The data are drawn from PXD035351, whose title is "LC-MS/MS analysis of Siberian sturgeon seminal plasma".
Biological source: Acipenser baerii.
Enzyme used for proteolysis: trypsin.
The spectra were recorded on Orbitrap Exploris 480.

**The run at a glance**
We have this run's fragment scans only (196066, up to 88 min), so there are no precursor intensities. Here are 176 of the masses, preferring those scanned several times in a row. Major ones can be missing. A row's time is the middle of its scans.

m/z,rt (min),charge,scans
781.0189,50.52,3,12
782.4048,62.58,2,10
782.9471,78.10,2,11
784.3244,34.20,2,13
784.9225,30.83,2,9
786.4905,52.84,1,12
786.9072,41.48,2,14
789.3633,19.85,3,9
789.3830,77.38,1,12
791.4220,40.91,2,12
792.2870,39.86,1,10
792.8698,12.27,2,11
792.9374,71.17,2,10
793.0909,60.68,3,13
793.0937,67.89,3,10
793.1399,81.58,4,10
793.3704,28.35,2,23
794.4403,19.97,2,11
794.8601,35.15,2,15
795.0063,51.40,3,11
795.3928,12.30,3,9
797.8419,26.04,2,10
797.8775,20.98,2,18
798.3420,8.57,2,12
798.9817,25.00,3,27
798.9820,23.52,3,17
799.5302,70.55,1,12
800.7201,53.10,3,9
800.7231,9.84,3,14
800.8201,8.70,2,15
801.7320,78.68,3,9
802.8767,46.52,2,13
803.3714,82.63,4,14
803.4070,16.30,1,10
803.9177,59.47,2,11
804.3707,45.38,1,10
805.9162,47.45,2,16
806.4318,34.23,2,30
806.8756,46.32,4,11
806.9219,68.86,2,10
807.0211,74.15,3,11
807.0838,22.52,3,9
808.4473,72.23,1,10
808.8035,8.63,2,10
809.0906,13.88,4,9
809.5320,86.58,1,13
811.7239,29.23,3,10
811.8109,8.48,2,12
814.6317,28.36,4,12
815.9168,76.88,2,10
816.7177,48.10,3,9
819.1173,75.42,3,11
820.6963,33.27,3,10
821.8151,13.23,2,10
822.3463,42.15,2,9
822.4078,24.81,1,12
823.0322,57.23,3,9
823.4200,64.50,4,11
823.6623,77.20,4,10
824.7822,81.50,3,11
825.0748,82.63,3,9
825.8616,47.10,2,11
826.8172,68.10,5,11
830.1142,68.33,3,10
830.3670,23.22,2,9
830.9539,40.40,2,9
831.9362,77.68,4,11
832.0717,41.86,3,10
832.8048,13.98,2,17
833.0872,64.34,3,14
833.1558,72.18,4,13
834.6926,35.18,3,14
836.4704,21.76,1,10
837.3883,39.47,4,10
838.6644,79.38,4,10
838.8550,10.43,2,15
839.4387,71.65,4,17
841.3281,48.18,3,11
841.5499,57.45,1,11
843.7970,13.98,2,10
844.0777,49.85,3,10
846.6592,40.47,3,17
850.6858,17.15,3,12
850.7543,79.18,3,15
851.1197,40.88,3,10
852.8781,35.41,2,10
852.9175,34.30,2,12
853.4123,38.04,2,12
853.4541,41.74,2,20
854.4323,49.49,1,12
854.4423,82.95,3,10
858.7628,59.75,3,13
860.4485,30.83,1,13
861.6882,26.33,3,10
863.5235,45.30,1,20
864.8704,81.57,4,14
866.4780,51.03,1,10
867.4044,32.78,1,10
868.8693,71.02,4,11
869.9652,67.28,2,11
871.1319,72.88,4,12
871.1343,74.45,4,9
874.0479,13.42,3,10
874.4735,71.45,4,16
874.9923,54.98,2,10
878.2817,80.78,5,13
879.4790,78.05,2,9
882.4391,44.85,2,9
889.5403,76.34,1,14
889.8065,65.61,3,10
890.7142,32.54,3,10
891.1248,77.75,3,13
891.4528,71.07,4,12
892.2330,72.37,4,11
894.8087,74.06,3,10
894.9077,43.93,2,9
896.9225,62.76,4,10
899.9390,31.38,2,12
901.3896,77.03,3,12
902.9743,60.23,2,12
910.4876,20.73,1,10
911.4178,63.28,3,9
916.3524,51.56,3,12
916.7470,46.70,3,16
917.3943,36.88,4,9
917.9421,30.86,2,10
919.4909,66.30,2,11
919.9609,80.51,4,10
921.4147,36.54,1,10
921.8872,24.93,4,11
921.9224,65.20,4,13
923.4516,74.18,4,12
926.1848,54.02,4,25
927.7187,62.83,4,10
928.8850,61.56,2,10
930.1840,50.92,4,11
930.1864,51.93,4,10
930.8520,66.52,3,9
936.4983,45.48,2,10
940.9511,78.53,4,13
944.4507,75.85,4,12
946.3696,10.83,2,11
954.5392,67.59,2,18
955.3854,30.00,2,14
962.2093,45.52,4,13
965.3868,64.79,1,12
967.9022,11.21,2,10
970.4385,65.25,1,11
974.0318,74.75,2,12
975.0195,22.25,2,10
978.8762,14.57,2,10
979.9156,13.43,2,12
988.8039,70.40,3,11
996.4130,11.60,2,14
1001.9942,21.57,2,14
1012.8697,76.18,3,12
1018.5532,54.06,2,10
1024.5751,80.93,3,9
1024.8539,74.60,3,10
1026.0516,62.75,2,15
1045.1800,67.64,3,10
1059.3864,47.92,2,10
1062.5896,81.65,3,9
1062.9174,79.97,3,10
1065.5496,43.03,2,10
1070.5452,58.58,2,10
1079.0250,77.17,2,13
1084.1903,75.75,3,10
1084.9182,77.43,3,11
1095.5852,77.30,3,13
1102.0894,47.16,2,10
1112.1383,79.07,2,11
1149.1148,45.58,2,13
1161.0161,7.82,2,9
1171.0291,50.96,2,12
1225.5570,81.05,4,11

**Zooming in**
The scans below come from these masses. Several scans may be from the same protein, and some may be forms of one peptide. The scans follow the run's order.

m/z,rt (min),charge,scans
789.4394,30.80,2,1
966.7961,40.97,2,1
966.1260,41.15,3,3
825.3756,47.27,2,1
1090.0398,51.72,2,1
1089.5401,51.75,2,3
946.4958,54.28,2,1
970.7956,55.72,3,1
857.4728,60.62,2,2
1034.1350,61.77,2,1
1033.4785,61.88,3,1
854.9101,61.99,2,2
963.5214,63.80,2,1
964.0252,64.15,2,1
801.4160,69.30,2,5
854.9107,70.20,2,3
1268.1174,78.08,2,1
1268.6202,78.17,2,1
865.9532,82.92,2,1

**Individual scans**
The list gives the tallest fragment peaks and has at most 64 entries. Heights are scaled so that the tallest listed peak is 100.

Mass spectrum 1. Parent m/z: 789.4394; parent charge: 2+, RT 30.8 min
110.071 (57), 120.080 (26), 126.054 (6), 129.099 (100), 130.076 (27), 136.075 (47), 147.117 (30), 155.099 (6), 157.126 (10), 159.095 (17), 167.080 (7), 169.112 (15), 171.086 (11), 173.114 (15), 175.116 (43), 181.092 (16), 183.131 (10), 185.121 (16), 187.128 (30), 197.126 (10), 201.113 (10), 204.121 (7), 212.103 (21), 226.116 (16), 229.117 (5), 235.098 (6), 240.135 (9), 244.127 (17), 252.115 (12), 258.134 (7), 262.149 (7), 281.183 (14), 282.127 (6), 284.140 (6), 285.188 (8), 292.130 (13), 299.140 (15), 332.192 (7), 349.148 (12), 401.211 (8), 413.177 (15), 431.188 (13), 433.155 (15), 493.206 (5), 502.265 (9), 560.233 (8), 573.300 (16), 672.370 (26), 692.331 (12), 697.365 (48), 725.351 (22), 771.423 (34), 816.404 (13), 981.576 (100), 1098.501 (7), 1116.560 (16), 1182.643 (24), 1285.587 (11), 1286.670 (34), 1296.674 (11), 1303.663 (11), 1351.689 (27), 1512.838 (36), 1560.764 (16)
Peptide: IAPNSNPIVVATPER
Estimated confidence: 99%
Source protein: Actin-like protein 7A (EOD39_14718, A0A662YN52, Acipenser ruthenus)
Peak identities:
175.116,y1
401.211,y3
502.265,y4
573.300,y5
672.370,y6
771.423,y7
981.576,y9
1182.643,y11
1296.674,y12
697.365,y13^2
413.177,int(PNSN)

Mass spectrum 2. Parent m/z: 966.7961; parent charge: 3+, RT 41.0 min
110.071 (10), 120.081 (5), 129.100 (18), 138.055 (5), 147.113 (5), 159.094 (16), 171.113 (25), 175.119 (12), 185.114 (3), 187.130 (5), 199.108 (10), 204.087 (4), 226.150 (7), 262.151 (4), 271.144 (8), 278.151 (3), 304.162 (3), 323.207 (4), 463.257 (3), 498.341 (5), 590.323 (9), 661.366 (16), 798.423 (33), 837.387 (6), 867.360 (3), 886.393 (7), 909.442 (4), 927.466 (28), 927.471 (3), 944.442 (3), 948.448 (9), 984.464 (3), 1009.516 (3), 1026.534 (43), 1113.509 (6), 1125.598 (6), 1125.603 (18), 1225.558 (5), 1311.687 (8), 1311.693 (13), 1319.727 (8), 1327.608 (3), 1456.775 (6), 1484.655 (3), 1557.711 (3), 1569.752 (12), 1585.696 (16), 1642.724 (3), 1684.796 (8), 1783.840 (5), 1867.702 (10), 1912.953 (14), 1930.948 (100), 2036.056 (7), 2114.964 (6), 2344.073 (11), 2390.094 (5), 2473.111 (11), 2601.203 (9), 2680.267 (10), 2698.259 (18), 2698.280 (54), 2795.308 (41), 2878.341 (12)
Peptide: TPPKETQSDEVDEEWVVEHATQVSR isolated at M+2
Estimated confidence: 99%
Source protein: Protein odr-4 homolog (AOXY_G16007, A0AAD8D5J0, Acipenser oxyrinchus)
Peak identities:
175.119,y1
262.151,y2
590.323,y5
661.366,y6
798.423,y7
927.466,y8
1026.534,y9
1125.603,y10
1311.687,y11
1569.752,y13
1684.796,y14
2114.964,y18
2344.073,y20
2473.111,y21
2601.203,y22
2698.259,y23
2795.308,y24
199.108,b2
984.464,b9
1113.509,b10
1327.608,b12
1585.696,b14
886.393,b15^2
1009.516,y9-17
948.448,y16-17^2
2680.267,y23-18
278.151,b3-18
2390.094,b21-18
171.113,a2
323.207,int(PPK)
110.071,H immonium
159.094,W immonium

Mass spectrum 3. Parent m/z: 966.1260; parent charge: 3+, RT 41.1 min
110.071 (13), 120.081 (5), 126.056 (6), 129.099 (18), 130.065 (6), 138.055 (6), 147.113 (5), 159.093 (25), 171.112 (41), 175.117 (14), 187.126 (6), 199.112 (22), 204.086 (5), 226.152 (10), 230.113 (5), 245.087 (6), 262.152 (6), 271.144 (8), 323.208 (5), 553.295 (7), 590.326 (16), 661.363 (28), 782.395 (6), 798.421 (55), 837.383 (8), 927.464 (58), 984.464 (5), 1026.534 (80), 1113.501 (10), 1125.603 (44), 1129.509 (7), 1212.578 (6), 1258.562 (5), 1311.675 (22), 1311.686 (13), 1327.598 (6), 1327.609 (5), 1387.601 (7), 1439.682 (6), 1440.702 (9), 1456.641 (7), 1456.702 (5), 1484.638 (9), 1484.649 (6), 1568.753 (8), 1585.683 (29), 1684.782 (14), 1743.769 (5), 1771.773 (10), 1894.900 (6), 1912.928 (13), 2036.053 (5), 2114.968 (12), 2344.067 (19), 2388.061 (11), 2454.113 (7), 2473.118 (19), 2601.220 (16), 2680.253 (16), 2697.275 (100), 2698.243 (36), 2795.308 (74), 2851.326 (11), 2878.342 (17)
Peptide: TPPKETQSDEVDEEWVVEHATQVSR
Estimated confidence: 99%
Source protein: Protein odr-4 homolog (AOXY_G16007, A0AAD8D5J0, Acipenser oxyrinchus)
Peak identities:
175.117,y1
262.152,y2
590.326,y5
661.363,y6
798.421,y7
927.464,y8
1026.534,y9
1125.603,y10
1311.686,y11
1440.702,y12
1684.782,y14
1912.928,y16
2114.968,y18
2344.067,y20
2473.118,y21
2601.220,y22
2698.243,y23
2795.308,y24
553.295,b5
782.395,b7
984.464,b9
1113.501,b10
1212.578,b11
1327.598,b12
1456.641,b13
1585.683,b14
1771.773,b15
1894.900,y16-18
2680.253,y23-18
171.112,a2
1743.769,a15
230.113,int(TQ)
323.208,int(PPK)
110.071,H immonium
159.093,W immonium

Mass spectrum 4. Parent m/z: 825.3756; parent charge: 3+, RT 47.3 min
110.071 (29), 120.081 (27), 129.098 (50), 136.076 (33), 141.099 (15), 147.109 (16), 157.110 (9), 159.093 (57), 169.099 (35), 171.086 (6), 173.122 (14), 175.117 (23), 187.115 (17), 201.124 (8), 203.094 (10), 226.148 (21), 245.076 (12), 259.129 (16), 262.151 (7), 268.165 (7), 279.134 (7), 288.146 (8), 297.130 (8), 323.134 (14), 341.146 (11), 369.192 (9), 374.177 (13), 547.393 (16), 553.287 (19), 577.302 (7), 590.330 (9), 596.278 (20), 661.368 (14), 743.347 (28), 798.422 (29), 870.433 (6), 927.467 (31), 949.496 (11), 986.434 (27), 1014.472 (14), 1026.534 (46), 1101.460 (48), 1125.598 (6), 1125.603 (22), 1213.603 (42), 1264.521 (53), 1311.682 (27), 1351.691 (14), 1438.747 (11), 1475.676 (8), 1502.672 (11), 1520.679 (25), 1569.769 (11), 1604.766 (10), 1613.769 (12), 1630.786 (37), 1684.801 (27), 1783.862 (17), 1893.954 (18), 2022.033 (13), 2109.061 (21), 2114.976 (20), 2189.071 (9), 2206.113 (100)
Peptide: ETQSDEVDEEWVVEHATQVSR isolated at M+1
Estimated confidence: 99%
Source protein: Protein odr-4 homolog (AOXY_G16007, A0AAD8D5J0, Acipenser oxyrinchus)
Peak identities:
175.117,y1
262.151,y2
590.330,y5
661.368,y6
798.422,y7
927.467,y8
1026.534,y9
1125.603,y10
1311.682,y11
1569.769,y13
1684.801,y14
1783.862,y15
1014.472,y17^2
2114.976,y18
157.110,y1-18
341.146,b3-18
110.071,H immonium
159.093,W immonium

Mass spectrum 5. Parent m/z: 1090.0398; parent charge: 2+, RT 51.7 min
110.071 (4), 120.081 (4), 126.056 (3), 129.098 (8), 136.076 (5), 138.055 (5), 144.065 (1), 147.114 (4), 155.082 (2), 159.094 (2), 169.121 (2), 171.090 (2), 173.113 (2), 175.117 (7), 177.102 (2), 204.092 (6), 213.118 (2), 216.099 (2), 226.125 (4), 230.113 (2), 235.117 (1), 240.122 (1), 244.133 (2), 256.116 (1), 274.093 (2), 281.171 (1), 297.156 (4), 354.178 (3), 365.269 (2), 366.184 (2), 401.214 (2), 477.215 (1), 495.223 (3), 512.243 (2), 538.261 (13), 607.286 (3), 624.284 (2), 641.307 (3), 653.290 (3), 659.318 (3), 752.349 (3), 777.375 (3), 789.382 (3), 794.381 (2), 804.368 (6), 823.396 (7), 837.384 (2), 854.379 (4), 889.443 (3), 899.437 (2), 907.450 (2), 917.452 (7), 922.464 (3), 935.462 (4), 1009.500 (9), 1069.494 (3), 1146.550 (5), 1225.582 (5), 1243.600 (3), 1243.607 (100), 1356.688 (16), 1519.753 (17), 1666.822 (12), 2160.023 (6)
Peptide: GTGPAQFYIPHSVAVDSFER isolated at M+1
Estimated confidence: 99%
Source protein: NHL repeat-containing protein 3 (EOD39_15246, A0A662YKT3, Acipenser ruthenus)
Peak identities:
175.117,y1
538.261,y4
653.290,y5
752.349,y6
823.396,y7
922.464,y8
1009.500,y9
1146.550,y10
1243.607,y11
1356.688,y12
1519.753,y13
1666.822,y14
216.099,b3
512.243,b6
659.318,b7
935.462,b9
1225.582,y11-18
495.223,b6-17
641.307,b7-18
804.368,b8-18
917.452,b9-18
155.082,int(GP)
235.117,int(PH)
297.156,int(PAQ)
354.178,int(GPAQ)
607.286,int(PAQFY)
110.071,H immonium
120.081,F immonium
136.076,Y immonium

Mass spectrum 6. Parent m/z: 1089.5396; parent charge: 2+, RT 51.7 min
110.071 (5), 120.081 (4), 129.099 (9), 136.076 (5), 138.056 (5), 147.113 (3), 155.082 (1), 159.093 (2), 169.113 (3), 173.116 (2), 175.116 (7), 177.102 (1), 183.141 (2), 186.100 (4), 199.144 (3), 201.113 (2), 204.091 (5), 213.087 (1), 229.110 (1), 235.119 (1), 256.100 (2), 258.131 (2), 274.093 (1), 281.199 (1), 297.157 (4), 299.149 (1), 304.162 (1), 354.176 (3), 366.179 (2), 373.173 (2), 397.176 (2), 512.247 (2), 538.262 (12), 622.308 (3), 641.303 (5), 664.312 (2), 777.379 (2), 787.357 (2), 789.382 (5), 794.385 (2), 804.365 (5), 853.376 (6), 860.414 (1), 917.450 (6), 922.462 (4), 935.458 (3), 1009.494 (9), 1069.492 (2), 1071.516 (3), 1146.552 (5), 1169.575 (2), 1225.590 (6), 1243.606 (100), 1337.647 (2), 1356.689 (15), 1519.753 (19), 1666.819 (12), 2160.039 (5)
Peptide: GTGPAQFYIPHSVAVDSFER
Estimated confidence: 99%
Source protein: NHL repeat-containing protein 3 (EOD39_15246, A0A662YKT3, Acipenser ruthenus)
Peak identities:
304.162,y2
538.262,y4
922.462,y8
1009.494,y9
1146.552,y10
1243.606,y11
622.308,y11^2
1356.689,y12
1519.753,y13
1666.819,y14
512.247,b6
935.458,b9
1169.575,b11
1225.590,y11-18
366.179,b5-18
641.303,b7-18
804.365,b8-18
917.450,b9-18
155.082,int(GP)
235.119,int(PH)
297.157,int(PAQ)
354.176,int(GPAQ)
373.173,int(AVDS)
110.071,H immonium
120.081,F immonium
136.076,Y immonium

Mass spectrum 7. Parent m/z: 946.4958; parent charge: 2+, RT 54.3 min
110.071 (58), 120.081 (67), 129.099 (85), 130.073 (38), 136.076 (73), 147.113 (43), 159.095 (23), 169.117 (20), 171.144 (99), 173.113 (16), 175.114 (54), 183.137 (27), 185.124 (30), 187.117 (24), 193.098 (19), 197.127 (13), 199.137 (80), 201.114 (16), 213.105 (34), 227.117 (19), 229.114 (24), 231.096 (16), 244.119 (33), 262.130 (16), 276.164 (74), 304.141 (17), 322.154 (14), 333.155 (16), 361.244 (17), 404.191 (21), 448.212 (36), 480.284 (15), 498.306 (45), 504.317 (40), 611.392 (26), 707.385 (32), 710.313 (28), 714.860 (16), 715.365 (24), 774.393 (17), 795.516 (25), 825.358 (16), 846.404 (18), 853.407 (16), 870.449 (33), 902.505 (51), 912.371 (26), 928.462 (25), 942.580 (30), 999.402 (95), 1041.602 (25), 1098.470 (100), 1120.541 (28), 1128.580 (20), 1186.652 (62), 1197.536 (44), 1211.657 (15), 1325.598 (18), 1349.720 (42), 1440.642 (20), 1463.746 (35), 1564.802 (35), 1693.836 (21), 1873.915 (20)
Peptide: VVETNYDEFALLHTIK
Estimated confidence: 99%
Source protein: Lipocalin-like isoform X2 (AOXY_G27625, A0AAD8CP35, Acipenser oxyrinchus)
Peak identities:
147.113,y1
361.244,y3
498.306,y4
611.392,y5
795.516,y7
942.580,y8
1186.652,y10
1349.720,y11
1463.746,y12
1564.802,y13
1693.836,y14
480.284,y4-18
774.393,y13-17^2
110.071,H immonium
120.081,F immonium
136.076,Y immonium

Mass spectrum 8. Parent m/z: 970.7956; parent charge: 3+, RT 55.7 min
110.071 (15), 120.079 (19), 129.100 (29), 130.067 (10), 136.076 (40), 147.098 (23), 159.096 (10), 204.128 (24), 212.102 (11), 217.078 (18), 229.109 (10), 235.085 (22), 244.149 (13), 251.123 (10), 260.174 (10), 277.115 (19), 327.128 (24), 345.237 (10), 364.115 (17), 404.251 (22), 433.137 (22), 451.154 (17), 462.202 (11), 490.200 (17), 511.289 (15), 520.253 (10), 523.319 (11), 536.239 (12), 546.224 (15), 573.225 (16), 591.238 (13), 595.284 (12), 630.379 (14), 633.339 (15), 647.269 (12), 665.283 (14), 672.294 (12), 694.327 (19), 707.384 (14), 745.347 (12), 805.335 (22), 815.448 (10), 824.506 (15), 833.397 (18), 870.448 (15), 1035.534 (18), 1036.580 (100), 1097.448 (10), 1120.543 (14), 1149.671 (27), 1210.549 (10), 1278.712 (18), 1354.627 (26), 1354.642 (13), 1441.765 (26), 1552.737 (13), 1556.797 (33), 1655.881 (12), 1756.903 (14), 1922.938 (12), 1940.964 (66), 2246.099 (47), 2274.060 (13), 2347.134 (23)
Peptide: SEM[Oxidation]SLTPNDYTVDYELPDGHLITVGK
Estimated confidence: 99%
Source protein: Actin-like protein 7A (EOD39_14718, A0A662YN52, Acipenser ruthenus)
Peak identities:
404.251,y4
824.506,y8
1036.580,y10
1149.671,y11
1278.712,y12
1441.765,y13
1556.797,y14
1655.881,y15
1756.903,y16
2246.099,y20
2347.134,y21
217.078,b2
364.115,b3
451.154,b4
665.283,b6
870.448,y16-17^2
433.137,b4-18
546.224,b5-18
647.269,b6-18
212.102,int(PN)
327.128,int(PND)
520.253,int(PDGHL)
591.238,int(PNDYT)
633.339,int(PDGHLI)
110.071,H immonium
136.076,Y immonium

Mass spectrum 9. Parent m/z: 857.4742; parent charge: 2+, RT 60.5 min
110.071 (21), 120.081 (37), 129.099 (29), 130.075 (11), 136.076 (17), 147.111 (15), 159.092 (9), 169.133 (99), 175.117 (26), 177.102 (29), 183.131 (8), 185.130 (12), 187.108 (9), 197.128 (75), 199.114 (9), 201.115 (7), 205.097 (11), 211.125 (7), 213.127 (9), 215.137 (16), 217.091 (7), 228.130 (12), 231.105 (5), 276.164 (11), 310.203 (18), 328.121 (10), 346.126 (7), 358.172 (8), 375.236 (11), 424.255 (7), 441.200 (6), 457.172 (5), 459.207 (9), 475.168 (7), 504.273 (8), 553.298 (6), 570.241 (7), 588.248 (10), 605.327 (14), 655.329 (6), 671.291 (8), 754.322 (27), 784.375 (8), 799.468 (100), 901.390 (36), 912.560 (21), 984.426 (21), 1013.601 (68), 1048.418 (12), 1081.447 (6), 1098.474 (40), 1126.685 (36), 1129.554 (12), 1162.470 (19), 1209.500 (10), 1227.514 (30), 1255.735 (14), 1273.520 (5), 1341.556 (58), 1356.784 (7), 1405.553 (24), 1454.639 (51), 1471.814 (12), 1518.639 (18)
Peptide: IEDTEITIPVSEIVR
Estimated confidence: 90%
Source protein: Vitamin K-dependent protein C (AOXY_G9515, A0AAD8G5H3, Acipenser oxyrinchus)
Peak identities:
175.117,y1
799.468,y7
912.560,y8
1013.601,y9
1126.685,y10
1255.735,y11
1356.784,y12
1471.814,y13
459.207,b4
588.248,b5
441.200,b4-18
570.241,b5-18
784.375,b7-18
215.137,a2
346.126,int(EDT)
475.168,int(EDTE)

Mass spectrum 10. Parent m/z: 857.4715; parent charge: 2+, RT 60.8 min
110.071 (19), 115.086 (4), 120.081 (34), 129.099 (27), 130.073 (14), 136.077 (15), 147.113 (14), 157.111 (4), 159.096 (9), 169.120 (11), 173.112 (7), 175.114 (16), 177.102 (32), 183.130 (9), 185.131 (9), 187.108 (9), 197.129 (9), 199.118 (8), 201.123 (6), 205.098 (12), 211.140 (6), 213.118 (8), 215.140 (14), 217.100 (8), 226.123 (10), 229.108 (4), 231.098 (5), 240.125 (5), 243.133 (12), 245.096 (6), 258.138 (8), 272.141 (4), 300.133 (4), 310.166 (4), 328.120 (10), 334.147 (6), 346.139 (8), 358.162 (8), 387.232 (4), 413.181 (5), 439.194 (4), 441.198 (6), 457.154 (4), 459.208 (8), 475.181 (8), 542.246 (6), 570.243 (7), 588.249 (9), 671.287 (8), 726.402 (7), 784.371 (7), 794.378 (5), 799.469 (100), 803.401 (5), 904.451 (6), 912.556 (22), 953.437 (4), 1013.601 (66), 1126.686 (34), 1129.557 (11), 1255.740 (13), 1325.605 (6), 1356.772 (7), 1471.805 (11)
The same precursor as scan 9 and at about the same time. The peaks in common include that scan's b5, y7, y8, y9, y10, y11, y12 and y13.
Peptide: IEDTEITIPVSEIVR
Estimated confidence: 99%
Source protein: Vitamin K-dependent protein C (AOXY_G9515, A0AAD8G5H3, Acipenser oxyrinchus)
Peak identities:
799.469,y7
912.556,y8
1013.601,y9
1126.686,y10
1255.740,y11
1356.772,y12
1471.805,y13
243.133,b2
358.162,b3
459.208,b4
588.249,b5
441.198,b4-18
570.243,b5-18
784.371,b7-18
215.140,a2
187.108,int(VS)
197.129,int(PV)
231.098,int(TE)

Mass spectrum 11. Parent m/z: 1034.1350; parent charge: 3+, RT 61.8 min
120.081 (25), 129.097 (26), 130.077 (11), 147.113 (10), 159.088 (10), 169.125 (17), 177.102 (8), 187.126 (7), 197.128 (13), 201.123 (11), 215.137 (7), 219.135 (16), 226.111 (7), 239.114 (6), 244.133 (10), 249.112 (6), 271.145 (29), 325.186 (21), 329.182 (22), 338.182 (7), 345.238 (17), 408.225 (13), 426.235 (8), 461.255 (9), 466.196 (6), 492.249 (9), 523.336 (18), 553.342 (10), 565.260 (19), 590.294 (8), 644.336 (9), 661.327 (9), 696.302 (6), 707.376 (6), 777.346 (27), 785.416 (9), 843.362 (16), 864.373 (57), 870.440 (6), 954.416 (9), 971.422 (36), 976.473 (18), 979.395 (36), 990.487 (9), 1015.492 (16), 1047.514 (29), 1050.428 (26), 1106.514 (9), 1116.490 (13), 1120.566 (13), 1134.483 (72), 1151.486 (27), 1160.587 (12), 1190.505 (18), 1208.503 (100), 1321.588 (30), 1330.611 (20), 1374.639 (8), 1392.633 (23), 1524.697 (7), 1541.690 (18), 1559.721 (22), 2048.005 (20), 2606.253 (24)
Peptide: LSHEDNFQYPVQTFAIGTADSPDVC[Methylthio]AAR isolated at M+2
Estimated confidence: 98%
Source protein: Asparagine synthetase [glutamine-hydrolyzing] (AOXY_G5609, A0AAD8GEZ4, Acipenser oxyrinchus)
Peak identities:
466.196,y4
565.260,y5
777.346,y7
864.373,y8
979.395,y9
1050.428,y10
1151.486,y11
1208.503,y12
1321.588,y13
1392.633,y14
201.123,b2
338.182,b3
696.302,b6
843.362,b7
971.422,b8
1134.483,b9
1330.611,b11
1559.721,b13
1190.505,y12-18
1374.639,y14-18
1116.490,b9-18
1541.690,b13-18
197.128,int(PV)
325.186,int(PVQ)
329.182,int(VQT)
426.235,int(PVQT)
120.081,F immonium

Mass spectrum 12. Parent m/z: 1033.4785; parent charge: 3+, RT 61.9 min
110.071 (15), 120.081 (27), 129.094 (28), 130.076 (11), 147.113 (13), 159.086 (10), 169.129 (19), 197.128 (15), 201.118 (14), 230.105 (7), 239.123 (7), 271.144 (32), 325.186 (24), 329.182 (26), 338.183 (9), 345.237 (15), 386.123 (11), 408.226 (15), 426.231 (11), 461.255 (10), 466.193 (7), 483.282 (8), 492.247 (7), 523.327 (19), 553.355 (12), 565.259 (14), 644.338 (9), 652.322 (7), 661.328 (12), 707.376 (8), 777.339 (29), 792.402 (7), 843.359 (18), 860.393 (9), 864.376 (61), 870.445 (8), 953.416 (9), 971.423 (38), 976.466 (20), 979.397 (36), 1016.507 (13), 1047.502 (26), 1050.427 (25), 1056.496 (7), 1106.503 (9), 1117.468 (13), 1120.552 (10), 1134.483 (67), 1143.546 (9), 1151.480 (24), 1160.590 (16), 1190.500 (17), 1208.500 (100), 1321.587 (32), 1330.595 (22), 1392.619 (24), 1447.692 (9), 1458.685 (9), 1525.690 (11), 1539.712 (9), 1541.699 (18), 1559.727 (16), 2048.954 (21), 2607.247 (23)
Peptide: LSHEDNFQYPVQTFAIGTADSPDVC[Methylthio]AAR
Estimated confidence: 99%
Source protein: Asparagine synthetase [glutamine-hydrolyzing] (AOXY_G5609, A0AAD8GEZ4, Acipenser oxyrinchus)
Peak identities:
466.193,y4
565.259,y5
777.339,y7
864.376,y8
979.397,y9
1050.427,y10
1151.480,y11
1208.500,y12
1321.587,y13
1392.619,y14
1539.712,y15
338.183,b3
843.359,b7
971.423,b8
1134.483,b9
1330.595,b11
1458.685,b12
1559.727,b13
2048.954,b18
1190.500,y12-18
953.416,b8-18
1117.468,b9-17
1541.699,b13-18
197.128,int(PV)
325.186,int(PVQ)
329.182,int(VQT)
644.338,int(PVQTFA)
110.071,H immonium
120.081,F immonium

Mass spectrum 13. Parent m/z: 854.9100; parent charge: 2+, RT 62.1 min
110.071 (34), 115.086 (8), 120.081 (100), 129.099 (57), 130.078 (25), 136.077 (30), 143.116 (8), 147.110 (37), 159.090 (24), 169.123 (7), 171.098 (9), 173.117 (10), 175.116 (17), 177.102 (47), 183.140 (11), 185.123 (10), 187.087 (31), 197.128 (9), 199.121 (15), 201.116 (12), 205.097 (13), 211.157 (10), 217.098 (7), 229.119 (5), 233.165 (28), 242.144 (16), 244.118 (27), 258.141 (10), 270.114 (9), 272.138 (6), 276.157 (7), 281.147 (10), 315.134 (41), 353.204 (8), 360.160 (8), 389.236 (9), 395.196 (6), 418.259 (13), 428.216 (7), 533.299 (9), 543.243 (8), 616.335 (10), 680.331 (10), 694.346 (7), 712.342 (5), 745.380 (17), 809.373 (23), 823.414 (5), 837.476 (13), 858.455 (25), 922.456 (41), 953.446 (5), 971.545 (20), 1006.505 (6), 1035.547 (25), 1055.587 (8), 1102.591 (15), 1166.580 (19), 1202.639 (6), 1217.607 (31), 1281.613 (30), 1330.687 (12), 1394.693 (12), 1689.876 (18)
Peptide: ADQLDMLLEM[Oxidation]DSAIK
Estimated confidence: 99%
Source protein: Protein odr-4 homolog (AOXY_G16007, A0AAD8D5J0, Acipenser oxyrinchus)
Peak identities:
533.299,y5
680.331,y6
809.373,y7
922.456,y8
1035.547,y9
1166.580,y10
1281.613,y11
1394.693,y12
315.134,b3
428.216,b4
543.243,b5
616.335,y6-64
745.380,y7-64
858.455,y8-64
971.545,y9-64
1102.591,y10-64
1217.607,y11-64
360.160,int(LDM)

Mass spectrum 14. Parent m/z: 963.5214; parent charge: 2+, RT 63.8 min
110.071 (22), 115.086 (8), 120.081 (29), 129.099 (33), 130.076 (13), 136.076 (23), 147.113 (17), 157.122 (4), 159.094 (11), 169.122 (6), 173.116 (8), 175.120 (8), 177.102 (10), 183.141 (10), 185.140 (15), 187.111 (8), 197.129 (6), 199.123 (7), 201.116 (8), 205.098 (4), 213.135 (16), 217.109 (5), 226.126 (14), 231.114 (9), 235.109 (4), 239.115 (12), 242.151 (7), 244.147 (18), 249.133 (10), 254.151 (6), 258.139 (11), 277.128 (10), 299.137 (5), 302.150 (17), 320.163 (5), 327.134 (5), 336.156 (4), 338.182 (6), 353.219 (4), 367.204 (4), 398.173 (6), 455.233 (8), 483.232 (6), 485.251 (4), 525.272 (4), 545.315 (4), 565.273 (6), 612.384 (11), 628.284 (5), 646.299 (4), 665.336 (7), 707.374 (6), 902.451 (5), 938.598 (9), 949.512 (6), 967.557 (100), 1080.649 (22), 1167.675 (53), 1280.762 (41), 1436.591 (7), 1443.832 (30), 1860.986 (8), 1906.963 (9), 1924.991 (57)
Peptide: FTAYYLSLPEELRVPK
Estimated confidence: 90%
Source protein: Asparagine synthetase [glutamine-hydrolyzing] (AOXY_G5609, A0AAD8GEZ4, Acipenser oxyrinchus)
Peak identities:
147.113,y1
967.557,y8
1080.649,y9
1167.675,y10
1280.762,y11
1443.832,y12
320.163,b3
483.232,b4
646.299,b5
231.114,b2-18
302.150,b3-18
628.284,b5-18
455.233,a4
197.129,int(VP)
235.109,int(AY)
327.134,int(YY)
336.156,int(TAY)
398.173,int(AYY)
120.081,F immonium
136.076,Y immonium

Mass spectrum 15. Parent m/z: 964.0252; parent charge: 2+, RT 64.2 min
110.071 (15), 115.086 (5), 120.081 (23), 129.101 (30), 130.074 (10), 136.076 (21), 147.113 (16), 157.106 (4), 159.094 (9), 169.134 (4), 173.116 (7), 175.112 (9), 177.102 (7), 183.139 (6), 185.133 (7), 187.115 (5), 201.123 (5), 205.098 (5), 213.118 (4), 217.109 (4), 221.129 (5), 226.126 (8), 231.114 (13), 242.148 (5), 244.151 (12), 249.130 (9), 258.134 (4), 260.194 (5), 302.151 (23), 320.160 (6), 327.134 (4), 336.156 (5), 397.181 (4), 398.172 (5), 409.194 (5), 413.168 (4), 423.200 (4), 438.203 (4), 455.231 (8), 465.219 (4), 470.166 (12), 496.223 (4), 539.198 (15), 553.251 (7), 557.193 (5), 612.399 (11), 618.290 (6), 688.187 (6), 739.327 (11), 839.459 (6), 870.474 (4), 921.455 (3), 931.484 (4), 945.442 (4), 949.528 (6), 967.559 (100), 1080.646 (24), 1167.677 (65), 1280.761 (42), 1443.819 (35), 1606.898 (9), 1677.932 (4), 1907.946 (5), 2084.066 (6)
Peptide: FTAYYLSLPEELRVPK isolated at M+1
Estimated confidence: 99%
Source protein: Asparagine synthetase [glutamine-hydrolyzing] (AOXY_G5609, A0AAD8GEZ4, Acipenser oxyrinchus)
Peak identities:
147.113,y1
967.559,y8
1080.646,y9
1167.677,y10
1280.761,y11
1443.819,y12
1606.898,y13
1677.932,y14
839.459,y14^2
320.160,b3
129.101,y1-18
231.114,b2-18
302.151,b3-18
465.219,b4-18
221.129,a2
201.123,int(LS)
327.134,int(YY)
336.156,int(TAY)
398.172,int(AYY)
120.081,F immonium
136.076,Y immonium

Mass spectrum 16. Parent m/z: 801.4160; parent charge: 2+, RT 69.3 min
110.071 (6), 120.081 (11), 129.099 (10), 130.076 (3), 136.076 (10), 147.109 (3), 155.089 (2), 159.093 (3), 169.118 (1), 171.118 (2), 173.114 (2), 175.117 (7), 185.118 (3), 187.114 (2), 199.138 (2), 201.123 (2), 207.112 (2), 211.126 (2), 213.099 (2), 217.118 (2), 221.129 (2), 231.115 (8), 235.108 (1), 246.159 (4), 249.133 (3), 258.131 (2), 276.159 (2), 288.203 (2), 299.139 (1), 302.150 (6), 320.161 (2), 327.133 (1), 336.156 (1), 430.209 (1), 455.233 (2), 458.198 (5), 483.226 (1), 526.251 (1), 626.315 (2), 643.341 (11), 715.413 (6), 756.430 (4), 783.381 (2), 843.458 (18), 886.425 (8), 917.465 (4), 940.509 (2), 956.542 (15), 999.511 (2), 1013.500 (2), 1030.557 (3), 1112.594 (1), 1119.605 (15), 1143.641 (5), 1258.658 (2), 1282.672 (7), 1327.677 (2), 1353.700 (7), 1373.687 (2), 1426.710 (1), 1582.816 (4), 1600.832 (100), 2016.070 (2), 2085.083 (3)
Relative to scan 14, the neutral mass is about 324.21 Da lighter. Shared peaks include that scan's b3 and b4. Shifted by that mass: scan 14's y8 to 643.341 (y5 here), y9 to 756.430 (y6 here), y10 to 843.458 (y7 here), y11 to 956.542 (y8 here), y12 to 1119.605 (y9 here).
Peptide: FTAYYLSLPEELR
Estimated confidence: 99%
Source protein: Asparagine synthetase [glutamine-hydrolyzing] (AOXY_G5609, A0AAD8GEZ4, Acipenser oxyrinchus)
Peak identities:
175.117,y1
288.203,y2
643.341,y5
756.430,y6
843.458,y7
956.542,y8
1119.605,y9
1282.672,y10
1353.700,y11
320.161,b3
483.226,b4
626.315,y5-17
231.115,b2-18
302.150,b3-18
221.129,a2
455.233,a4
336.156,int(TAY)
120.081,F immonium
136.076,Y immonium

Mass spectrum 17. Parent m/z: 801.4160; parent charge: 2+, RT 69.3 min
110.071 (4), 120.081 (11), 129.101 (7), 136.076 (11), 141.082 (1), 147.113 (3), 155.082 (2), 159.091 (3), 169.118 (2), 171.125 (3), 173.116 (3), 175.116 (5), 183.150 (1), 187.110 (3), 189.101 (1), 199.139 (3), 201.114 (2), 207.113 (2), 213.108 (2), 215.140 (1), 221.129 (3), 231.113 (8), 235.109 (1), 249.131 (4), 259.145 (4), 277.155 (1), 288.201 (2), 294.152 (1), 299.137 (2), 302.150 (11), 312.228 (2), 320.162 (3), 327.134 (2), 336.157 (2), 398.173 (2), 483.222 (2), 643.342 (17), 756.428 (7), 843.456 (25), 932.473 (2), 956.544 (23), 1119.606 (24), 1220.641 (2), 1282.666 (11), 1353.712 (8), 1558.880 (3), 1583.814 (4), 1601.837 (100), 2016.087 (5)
Same precursor as scan 16 and at about the same time. Shared peaks include scan 16's y2, y5, y6, y7, y8, y9, y10 and y11.
Peptide: FTAYYLSLPEELR
Estimated confidence: 99%
Source protein: Asparagine synthetase [glutamine-hydrolyzing] (AOXY_G5609, A0AAD8GEZ4, Acipenser oxyrinchus)
Peak identities:
175.116,y1
288.201,y2
643.342,y5
756.428,y6
843.456,y7
956.544,y8
1119.606,y9
1282.666,y10
1353.712,y11
320.162,b3
483.222,b4
231.113,b2-18
302.150,b3-18
221.129,a2
207.113,int(AY-28)
235.109,int(AY)
277.155,int(YL)
299.137,int(YY-28)
327.134,int(YY)
336.157,int(TAY)
398.173,int(AYY)
120.081,F immonium
136.076,Y immonium

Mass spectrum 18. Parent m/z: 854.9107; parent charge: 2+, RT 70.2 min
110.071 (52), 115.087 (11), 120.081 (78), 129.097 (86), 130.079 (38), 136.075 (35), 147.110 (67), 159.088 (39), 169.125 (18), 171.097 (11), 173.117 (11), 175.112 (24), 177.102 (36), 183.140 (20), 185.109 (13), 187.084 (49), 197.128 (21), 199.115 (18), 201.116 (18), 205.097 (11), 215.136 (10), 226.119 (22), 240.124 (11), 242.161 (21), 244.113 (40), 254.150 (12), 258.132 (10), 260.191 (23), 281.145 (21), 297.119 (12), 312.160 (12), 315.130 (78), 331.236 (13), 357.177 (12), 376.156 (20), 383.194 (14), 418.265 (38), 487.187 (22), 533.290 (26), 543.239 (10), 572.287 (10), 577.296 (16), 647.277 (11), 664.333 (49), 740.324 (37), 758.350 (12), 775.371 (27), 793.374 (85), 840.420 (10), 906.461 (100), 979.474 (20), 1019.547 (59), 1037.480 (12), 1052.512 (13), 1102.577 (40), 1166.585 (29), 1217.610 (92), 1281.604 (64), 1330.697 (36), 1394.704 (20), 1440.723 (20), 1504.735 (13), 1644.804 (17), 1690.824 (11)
Same precursor as scan 13, but 8 min later. A modification may sit on another residue here, which would move the fragments between the two sites. The peaks in common include scan 13's b3, b5, y5, y10, y11 and y12.
Peptide: ADQLDM[Oxidation]LLEMDSAIK
Estimated confidence: 99%
Source protein: Protein odr-4 homolog (AOXY_G16007, A0AAD8D5J0, Acipenser oxyrinchus)
Peak identities:
331.236,y3
418.265,y4
533.290,y5
664.333,y6
793.374,y7
906.461,y8
1019.547,y9
1166.585,y10
1281.604,y11
1394.704,y12
315.130,b3
543.239,b5
775.371,y7-18
1102.577,y10-64
1217.610,y11-64
1330.697,y12-64
1504.735,y13-18
297.119,b3-18
357.177,int(DQL)
376.156,int(LDM[Oxidation])

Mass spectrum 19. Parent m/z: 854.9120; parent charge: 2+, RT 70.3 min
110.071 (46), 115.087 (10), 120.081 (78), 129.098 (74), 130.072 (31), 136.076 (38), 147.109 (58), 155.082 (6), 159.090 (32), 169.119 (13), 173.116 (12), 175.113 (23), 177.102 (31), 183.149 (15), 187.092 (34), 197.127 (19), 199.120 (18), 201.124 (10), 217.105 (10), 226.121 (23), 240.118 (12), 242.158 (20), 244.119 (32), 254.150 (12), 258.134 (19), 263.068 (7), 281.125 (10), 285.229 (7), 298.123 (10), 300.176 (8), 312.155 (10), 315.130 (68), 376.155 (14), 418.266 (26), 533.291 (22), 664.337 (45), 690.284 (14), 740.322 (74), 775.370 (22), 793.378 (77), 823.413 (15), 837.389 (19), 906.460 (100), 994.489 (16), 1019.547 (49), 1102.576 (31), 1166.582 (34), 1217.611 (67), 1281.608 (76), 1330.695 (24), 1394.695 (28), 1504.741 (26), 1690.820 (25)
Same precursor as scan 18 and at about the same time. The peaks in common include that scan's y5, y6, y7, y8, y9, y10, y11 and y12.
Peptide: ADQLDM[Oxidation]LLEMDSAIK
Estimated confidence: 99%
Source protein: Protein odr-4 homolog (AOXY_G16007, A0AAD8D5J0, Acipenser oxyrinchus)
Peak identities:
418.266,y4
533.291,y5
664.337,y6
793.378,y7
906.460,y8
1019.547,y9
1166.582,y10
1281.608,y11
1394.695,y12
315.130,b3
690.284,b6
775.370,y7-18
1102.576,y10-64
1217.611,y11-64
1330.695,y12-64
1504.741,y13-18
376.155,int(LDM[Oxidation])

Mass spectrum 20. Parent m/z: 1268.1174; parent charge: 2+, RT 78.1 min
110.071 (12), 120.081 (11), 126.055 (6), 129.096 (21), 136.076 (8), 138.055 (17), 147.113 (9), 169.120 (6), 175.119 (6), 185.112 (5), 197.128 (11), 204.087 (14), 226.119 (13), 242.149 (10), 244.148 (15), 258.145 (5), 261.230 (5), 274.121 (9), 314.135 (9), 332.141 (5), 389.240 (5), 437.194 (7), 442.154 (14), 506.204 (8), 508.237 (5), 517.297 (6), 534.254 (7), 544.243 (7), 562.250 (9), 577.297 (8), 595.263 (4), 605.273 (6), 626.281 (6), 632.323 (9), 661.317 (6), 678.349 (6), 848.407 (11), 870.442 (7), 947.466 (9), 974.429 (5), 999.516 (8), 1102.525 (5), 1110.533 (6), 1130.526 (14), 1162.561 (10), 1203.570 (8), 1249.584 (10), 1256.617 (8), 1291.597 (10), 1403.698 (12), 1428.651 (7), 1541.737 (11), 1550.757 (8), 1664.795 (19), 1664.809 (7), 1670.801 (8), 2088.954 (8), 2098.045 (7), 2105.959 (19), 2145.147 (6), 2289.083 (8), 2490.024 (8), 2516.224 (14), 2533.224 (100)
Peptide: SWYSVLQEHIESQVTDDQLEK isolated at M+1
Estimated confidence: 99%
Source protein: Asparagine synthetase [glutamine-hydrolyzing] (AOXY_G5609, A0AAD8GEZ4, Acipenser oxyrinchus)
Peak identities:
147.113,y1
389.240,y3
517.297,y4
632.323,y5
848.407,y7
947.466,y8
1162.561,y10
1291.597,y11
1541.737,y13
1670.801,y14
2098.045,y18
274.121,b2
1130.526,b9
258.145,y2-18
506.204,b4-18
605.273,b5-18
1102.525,a9
110.071,H immonium
136.076,Y immonium

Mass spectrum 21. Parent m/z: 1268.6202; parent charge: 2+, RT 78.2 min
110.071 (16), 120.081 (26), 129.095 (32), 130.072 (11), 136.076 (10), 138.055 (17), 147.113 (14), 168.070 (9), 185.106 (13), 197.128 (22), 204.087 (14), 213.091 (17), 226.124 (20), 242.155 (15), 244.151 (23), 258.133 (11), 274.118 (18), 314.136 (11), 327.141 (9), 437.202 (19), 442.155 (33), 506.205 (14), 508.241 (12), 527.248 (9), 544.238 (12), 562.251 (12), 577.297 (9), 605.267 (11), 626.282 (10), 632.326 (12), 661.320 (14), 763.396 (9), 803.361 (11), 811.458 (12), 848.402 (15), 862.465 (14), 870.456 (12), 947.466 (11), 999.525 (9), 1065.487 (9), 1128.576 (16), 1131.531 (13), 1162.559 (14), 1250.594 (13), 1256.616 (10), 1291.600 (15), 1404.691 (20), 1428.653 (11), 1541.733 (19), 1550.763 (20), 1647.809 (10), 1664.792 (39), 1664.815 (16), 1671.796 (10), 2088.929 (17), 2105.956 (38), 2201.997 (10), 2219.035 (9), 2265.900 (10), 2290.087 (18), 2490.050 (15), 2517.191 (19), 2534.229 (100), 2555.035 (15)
Peptide: SWYSVLQEHIESQVTDDQLEK isolated at M+2
Estimated confidence: 70%
Next best: SWYSVLQ[Deamidated]EHIESQVTDDQLEK isolated at M+1 - 20%
Source protein: Asparagine synthetase [glutamine-hydrolyzing] (AOXY_G5609, A0AAD8GEZ4, Acipenser oxyrinchus)
Peak identities, assuming the first:
147.113,y1
632.326,y5
848.402,y7
947.466,y8
1162.559,y10
1291.600,y11
1404.691,y12
1541.733,y13
274.118,b2
506.205,b4-18
605.267,b5-18
110.071,H immonium
136.076,Y immonium

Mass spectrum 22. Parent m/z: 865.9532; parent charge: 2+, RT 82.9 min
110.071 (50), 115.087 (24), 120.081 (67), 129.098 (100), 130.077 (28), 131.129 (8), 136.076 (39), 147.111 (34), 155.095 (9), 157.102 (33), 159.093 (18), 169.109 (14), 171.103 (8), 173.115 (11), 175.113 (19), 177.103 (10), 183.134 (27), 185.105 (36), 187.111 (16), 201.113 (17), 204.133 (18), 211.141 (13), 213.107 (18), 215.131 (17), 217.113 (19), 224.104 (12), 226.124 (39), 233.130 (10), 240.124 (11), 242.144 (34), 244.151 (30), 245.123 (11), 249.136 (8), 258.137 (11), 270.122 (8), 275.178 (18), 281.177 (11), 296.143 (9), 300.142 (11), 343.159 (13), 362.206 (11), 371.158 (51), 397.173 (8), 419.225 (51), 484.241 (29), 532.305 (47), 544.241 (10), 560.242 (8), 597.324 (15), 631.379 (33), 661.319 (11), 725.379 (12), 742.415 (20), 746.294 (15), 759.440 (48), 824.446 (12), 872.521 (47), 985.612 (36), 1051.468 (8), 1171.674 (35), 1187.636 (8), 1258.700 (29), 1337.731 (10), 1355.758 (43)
Peptide: [Gln->pyro-Glu]-QYTPSGELIQVLGSAGK
Estimated confidence: 99%
Source protein: NHL repeat-containing protein 3 (EOD39_15246, A0A662YKT3, Acipenser ruthenus)
Peak identities:
147.111,y1
204.133,y2
362.206,y4
419.225,y5
532.305,y6
631.379,y7
759.440,y8
872.521,y9
985.612,y10
1171.674,y12
1258.700,y13
1355.758,y14
560.242,b5
746.294,b7
187.111,y2-17
742.415,y8-17
1337.731,y14-18
343.159,int(TPSG)
371.158,int(PSGE)
484.241,int(PSGEL)
597.324,int(PSGELI)
136.076,Y immonium

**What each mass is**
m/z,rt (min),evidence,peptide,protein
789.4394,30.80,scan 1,IAPNSNPIVVATPER,Actin-like protein 7A (A0A662YN52)
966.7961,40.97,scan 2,TPPKETQSDEVDEEWVVEHATQVSR isolated at M+2,Protein odr-4 homolog (A0AAD8D5J0)
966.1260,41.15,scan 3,TPPKETQSDEVDEEWVVEHATQVSR,Protein odr-4 homolog (A0AAD8D5J0)
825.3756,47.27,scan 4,ETQSDEVDEEWVVEHATQVSR isolated at M+1,Protein odr-4 homolog (A0AAD8D5J0)
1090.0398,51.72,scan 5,GTGPAQFYIPHSVAVDSFER isolated at M+1,NHL repeat-containing protein 3 (A0A662YKT3)
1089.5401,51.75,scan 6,GTGPAQFYIPHSVAVDSFER,NHL repeat-containing protein 3 (A0A662YKT3)
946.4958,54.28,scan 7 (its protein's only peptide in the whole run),VVETNYDEFALLHTIK,Lipocalin-like isoform X2 (A0AAD8CP35) (rests on one peptide)
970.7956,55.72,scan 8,SEM[Oxidation]SLTPNDYTVDYELPDGHLITVGK,Actin-like protein 7A (A0A662YN52)
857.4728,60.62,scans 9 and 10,IEDTEITIPVSEIVR,Vitamin K-dependent protein C (A0AAD8G5H3)
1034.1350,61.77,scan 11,LSHEDNFQYPVQTFAIGTADSPDVC[Methylthio]AAR isolated at M+2,Asparagine synthetase [glutamine-hydrolyzing] (A0AAD8GEZ4)
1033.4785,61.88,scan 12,LSHEDNFQYPVQTFAIGTADSPDVC[Methylthio]AAR,Asparagine synthetase [glutamine-hydrolyzing] (A0AAD8GEZ4)
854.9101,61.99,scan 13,ADQLDMLLEM[Oxidation]DSAIK,Protein odr-4 homolog (A0AAD8D5J0)
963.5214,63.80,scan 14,FTAYYLSLPEELRVPK,Asparagine synthetase [glutamine-hydrolyzing] (A0AAD8GEZ4)
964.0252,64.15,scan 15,FTAYYLSLPEELRVPK isolated at M+1,Asparagine synthetase [glutamine-hydrolyzing] (A0AAD8GEZ4)
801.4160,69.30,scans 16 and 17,FTAYYLSLPEELR,Asparagine synthetase [glutamine-hydrolyzing] (A0AAD8GEZ4)
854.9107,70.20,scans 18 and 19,ADQLDM[Oxidation]LLEMDSAIK,Protein odr-4 homolog (A0AAD8D5J0)
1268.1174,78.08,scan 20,SWYSVLQEHIESQVTDDQLEK isolated at M+1,Asparagine synthetase [glutamine-hydrolyzing] (A0AAD8GEZ4)
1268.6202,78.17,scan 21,SWYSVLQEHIESQVTDDQLEK isolated at M+2 (uncertain),Asparagine synthetase [glutamine-hydrolyzing] (A0AAD8GEZ4)
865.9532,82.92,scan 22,[Gln->pyro-Glu]-QYTPSGELIQVLGSAGK,NHL repeat-containing protein 3 (A0A662YKT3)

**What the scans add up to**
- Scans 1 and 8: 2 peptides of Actin-like protein 7A (EOD39_14718, A0A662YN52, Acipenser ruthenus). These scans cover residues 291-316 and 384-398 of its 438 residues.
- Scans 2, 3, 4, 13, 18 and 19: 3 peptides of Protein odr-4 homolog (AOXY_G16007, A0AAD8D5J0, Acipenser oxyrinchus). These scans cover residues 48-72 and 375-389 of its 449 residues.
- Scans 5, 6 and 22: 2 peptides of NHL repeat-containing protein 3 (EOD39_15246, A0A662YKT3, Acipenser ruthenus). These scans cover residues 122-138 and 192-211 of its 324 residues.
- Scans 11, 12, 14, 15, 16, 17, 20 and 21: 4 peptides of Asparagine synthetase [glutamine-hydrolyzing] (AOXY_G5609, A0AAD8GEZ4, Acipenser oxyrinchus). These scans cover residues 273-300, 425-440 and 480-500 of its 578 residues.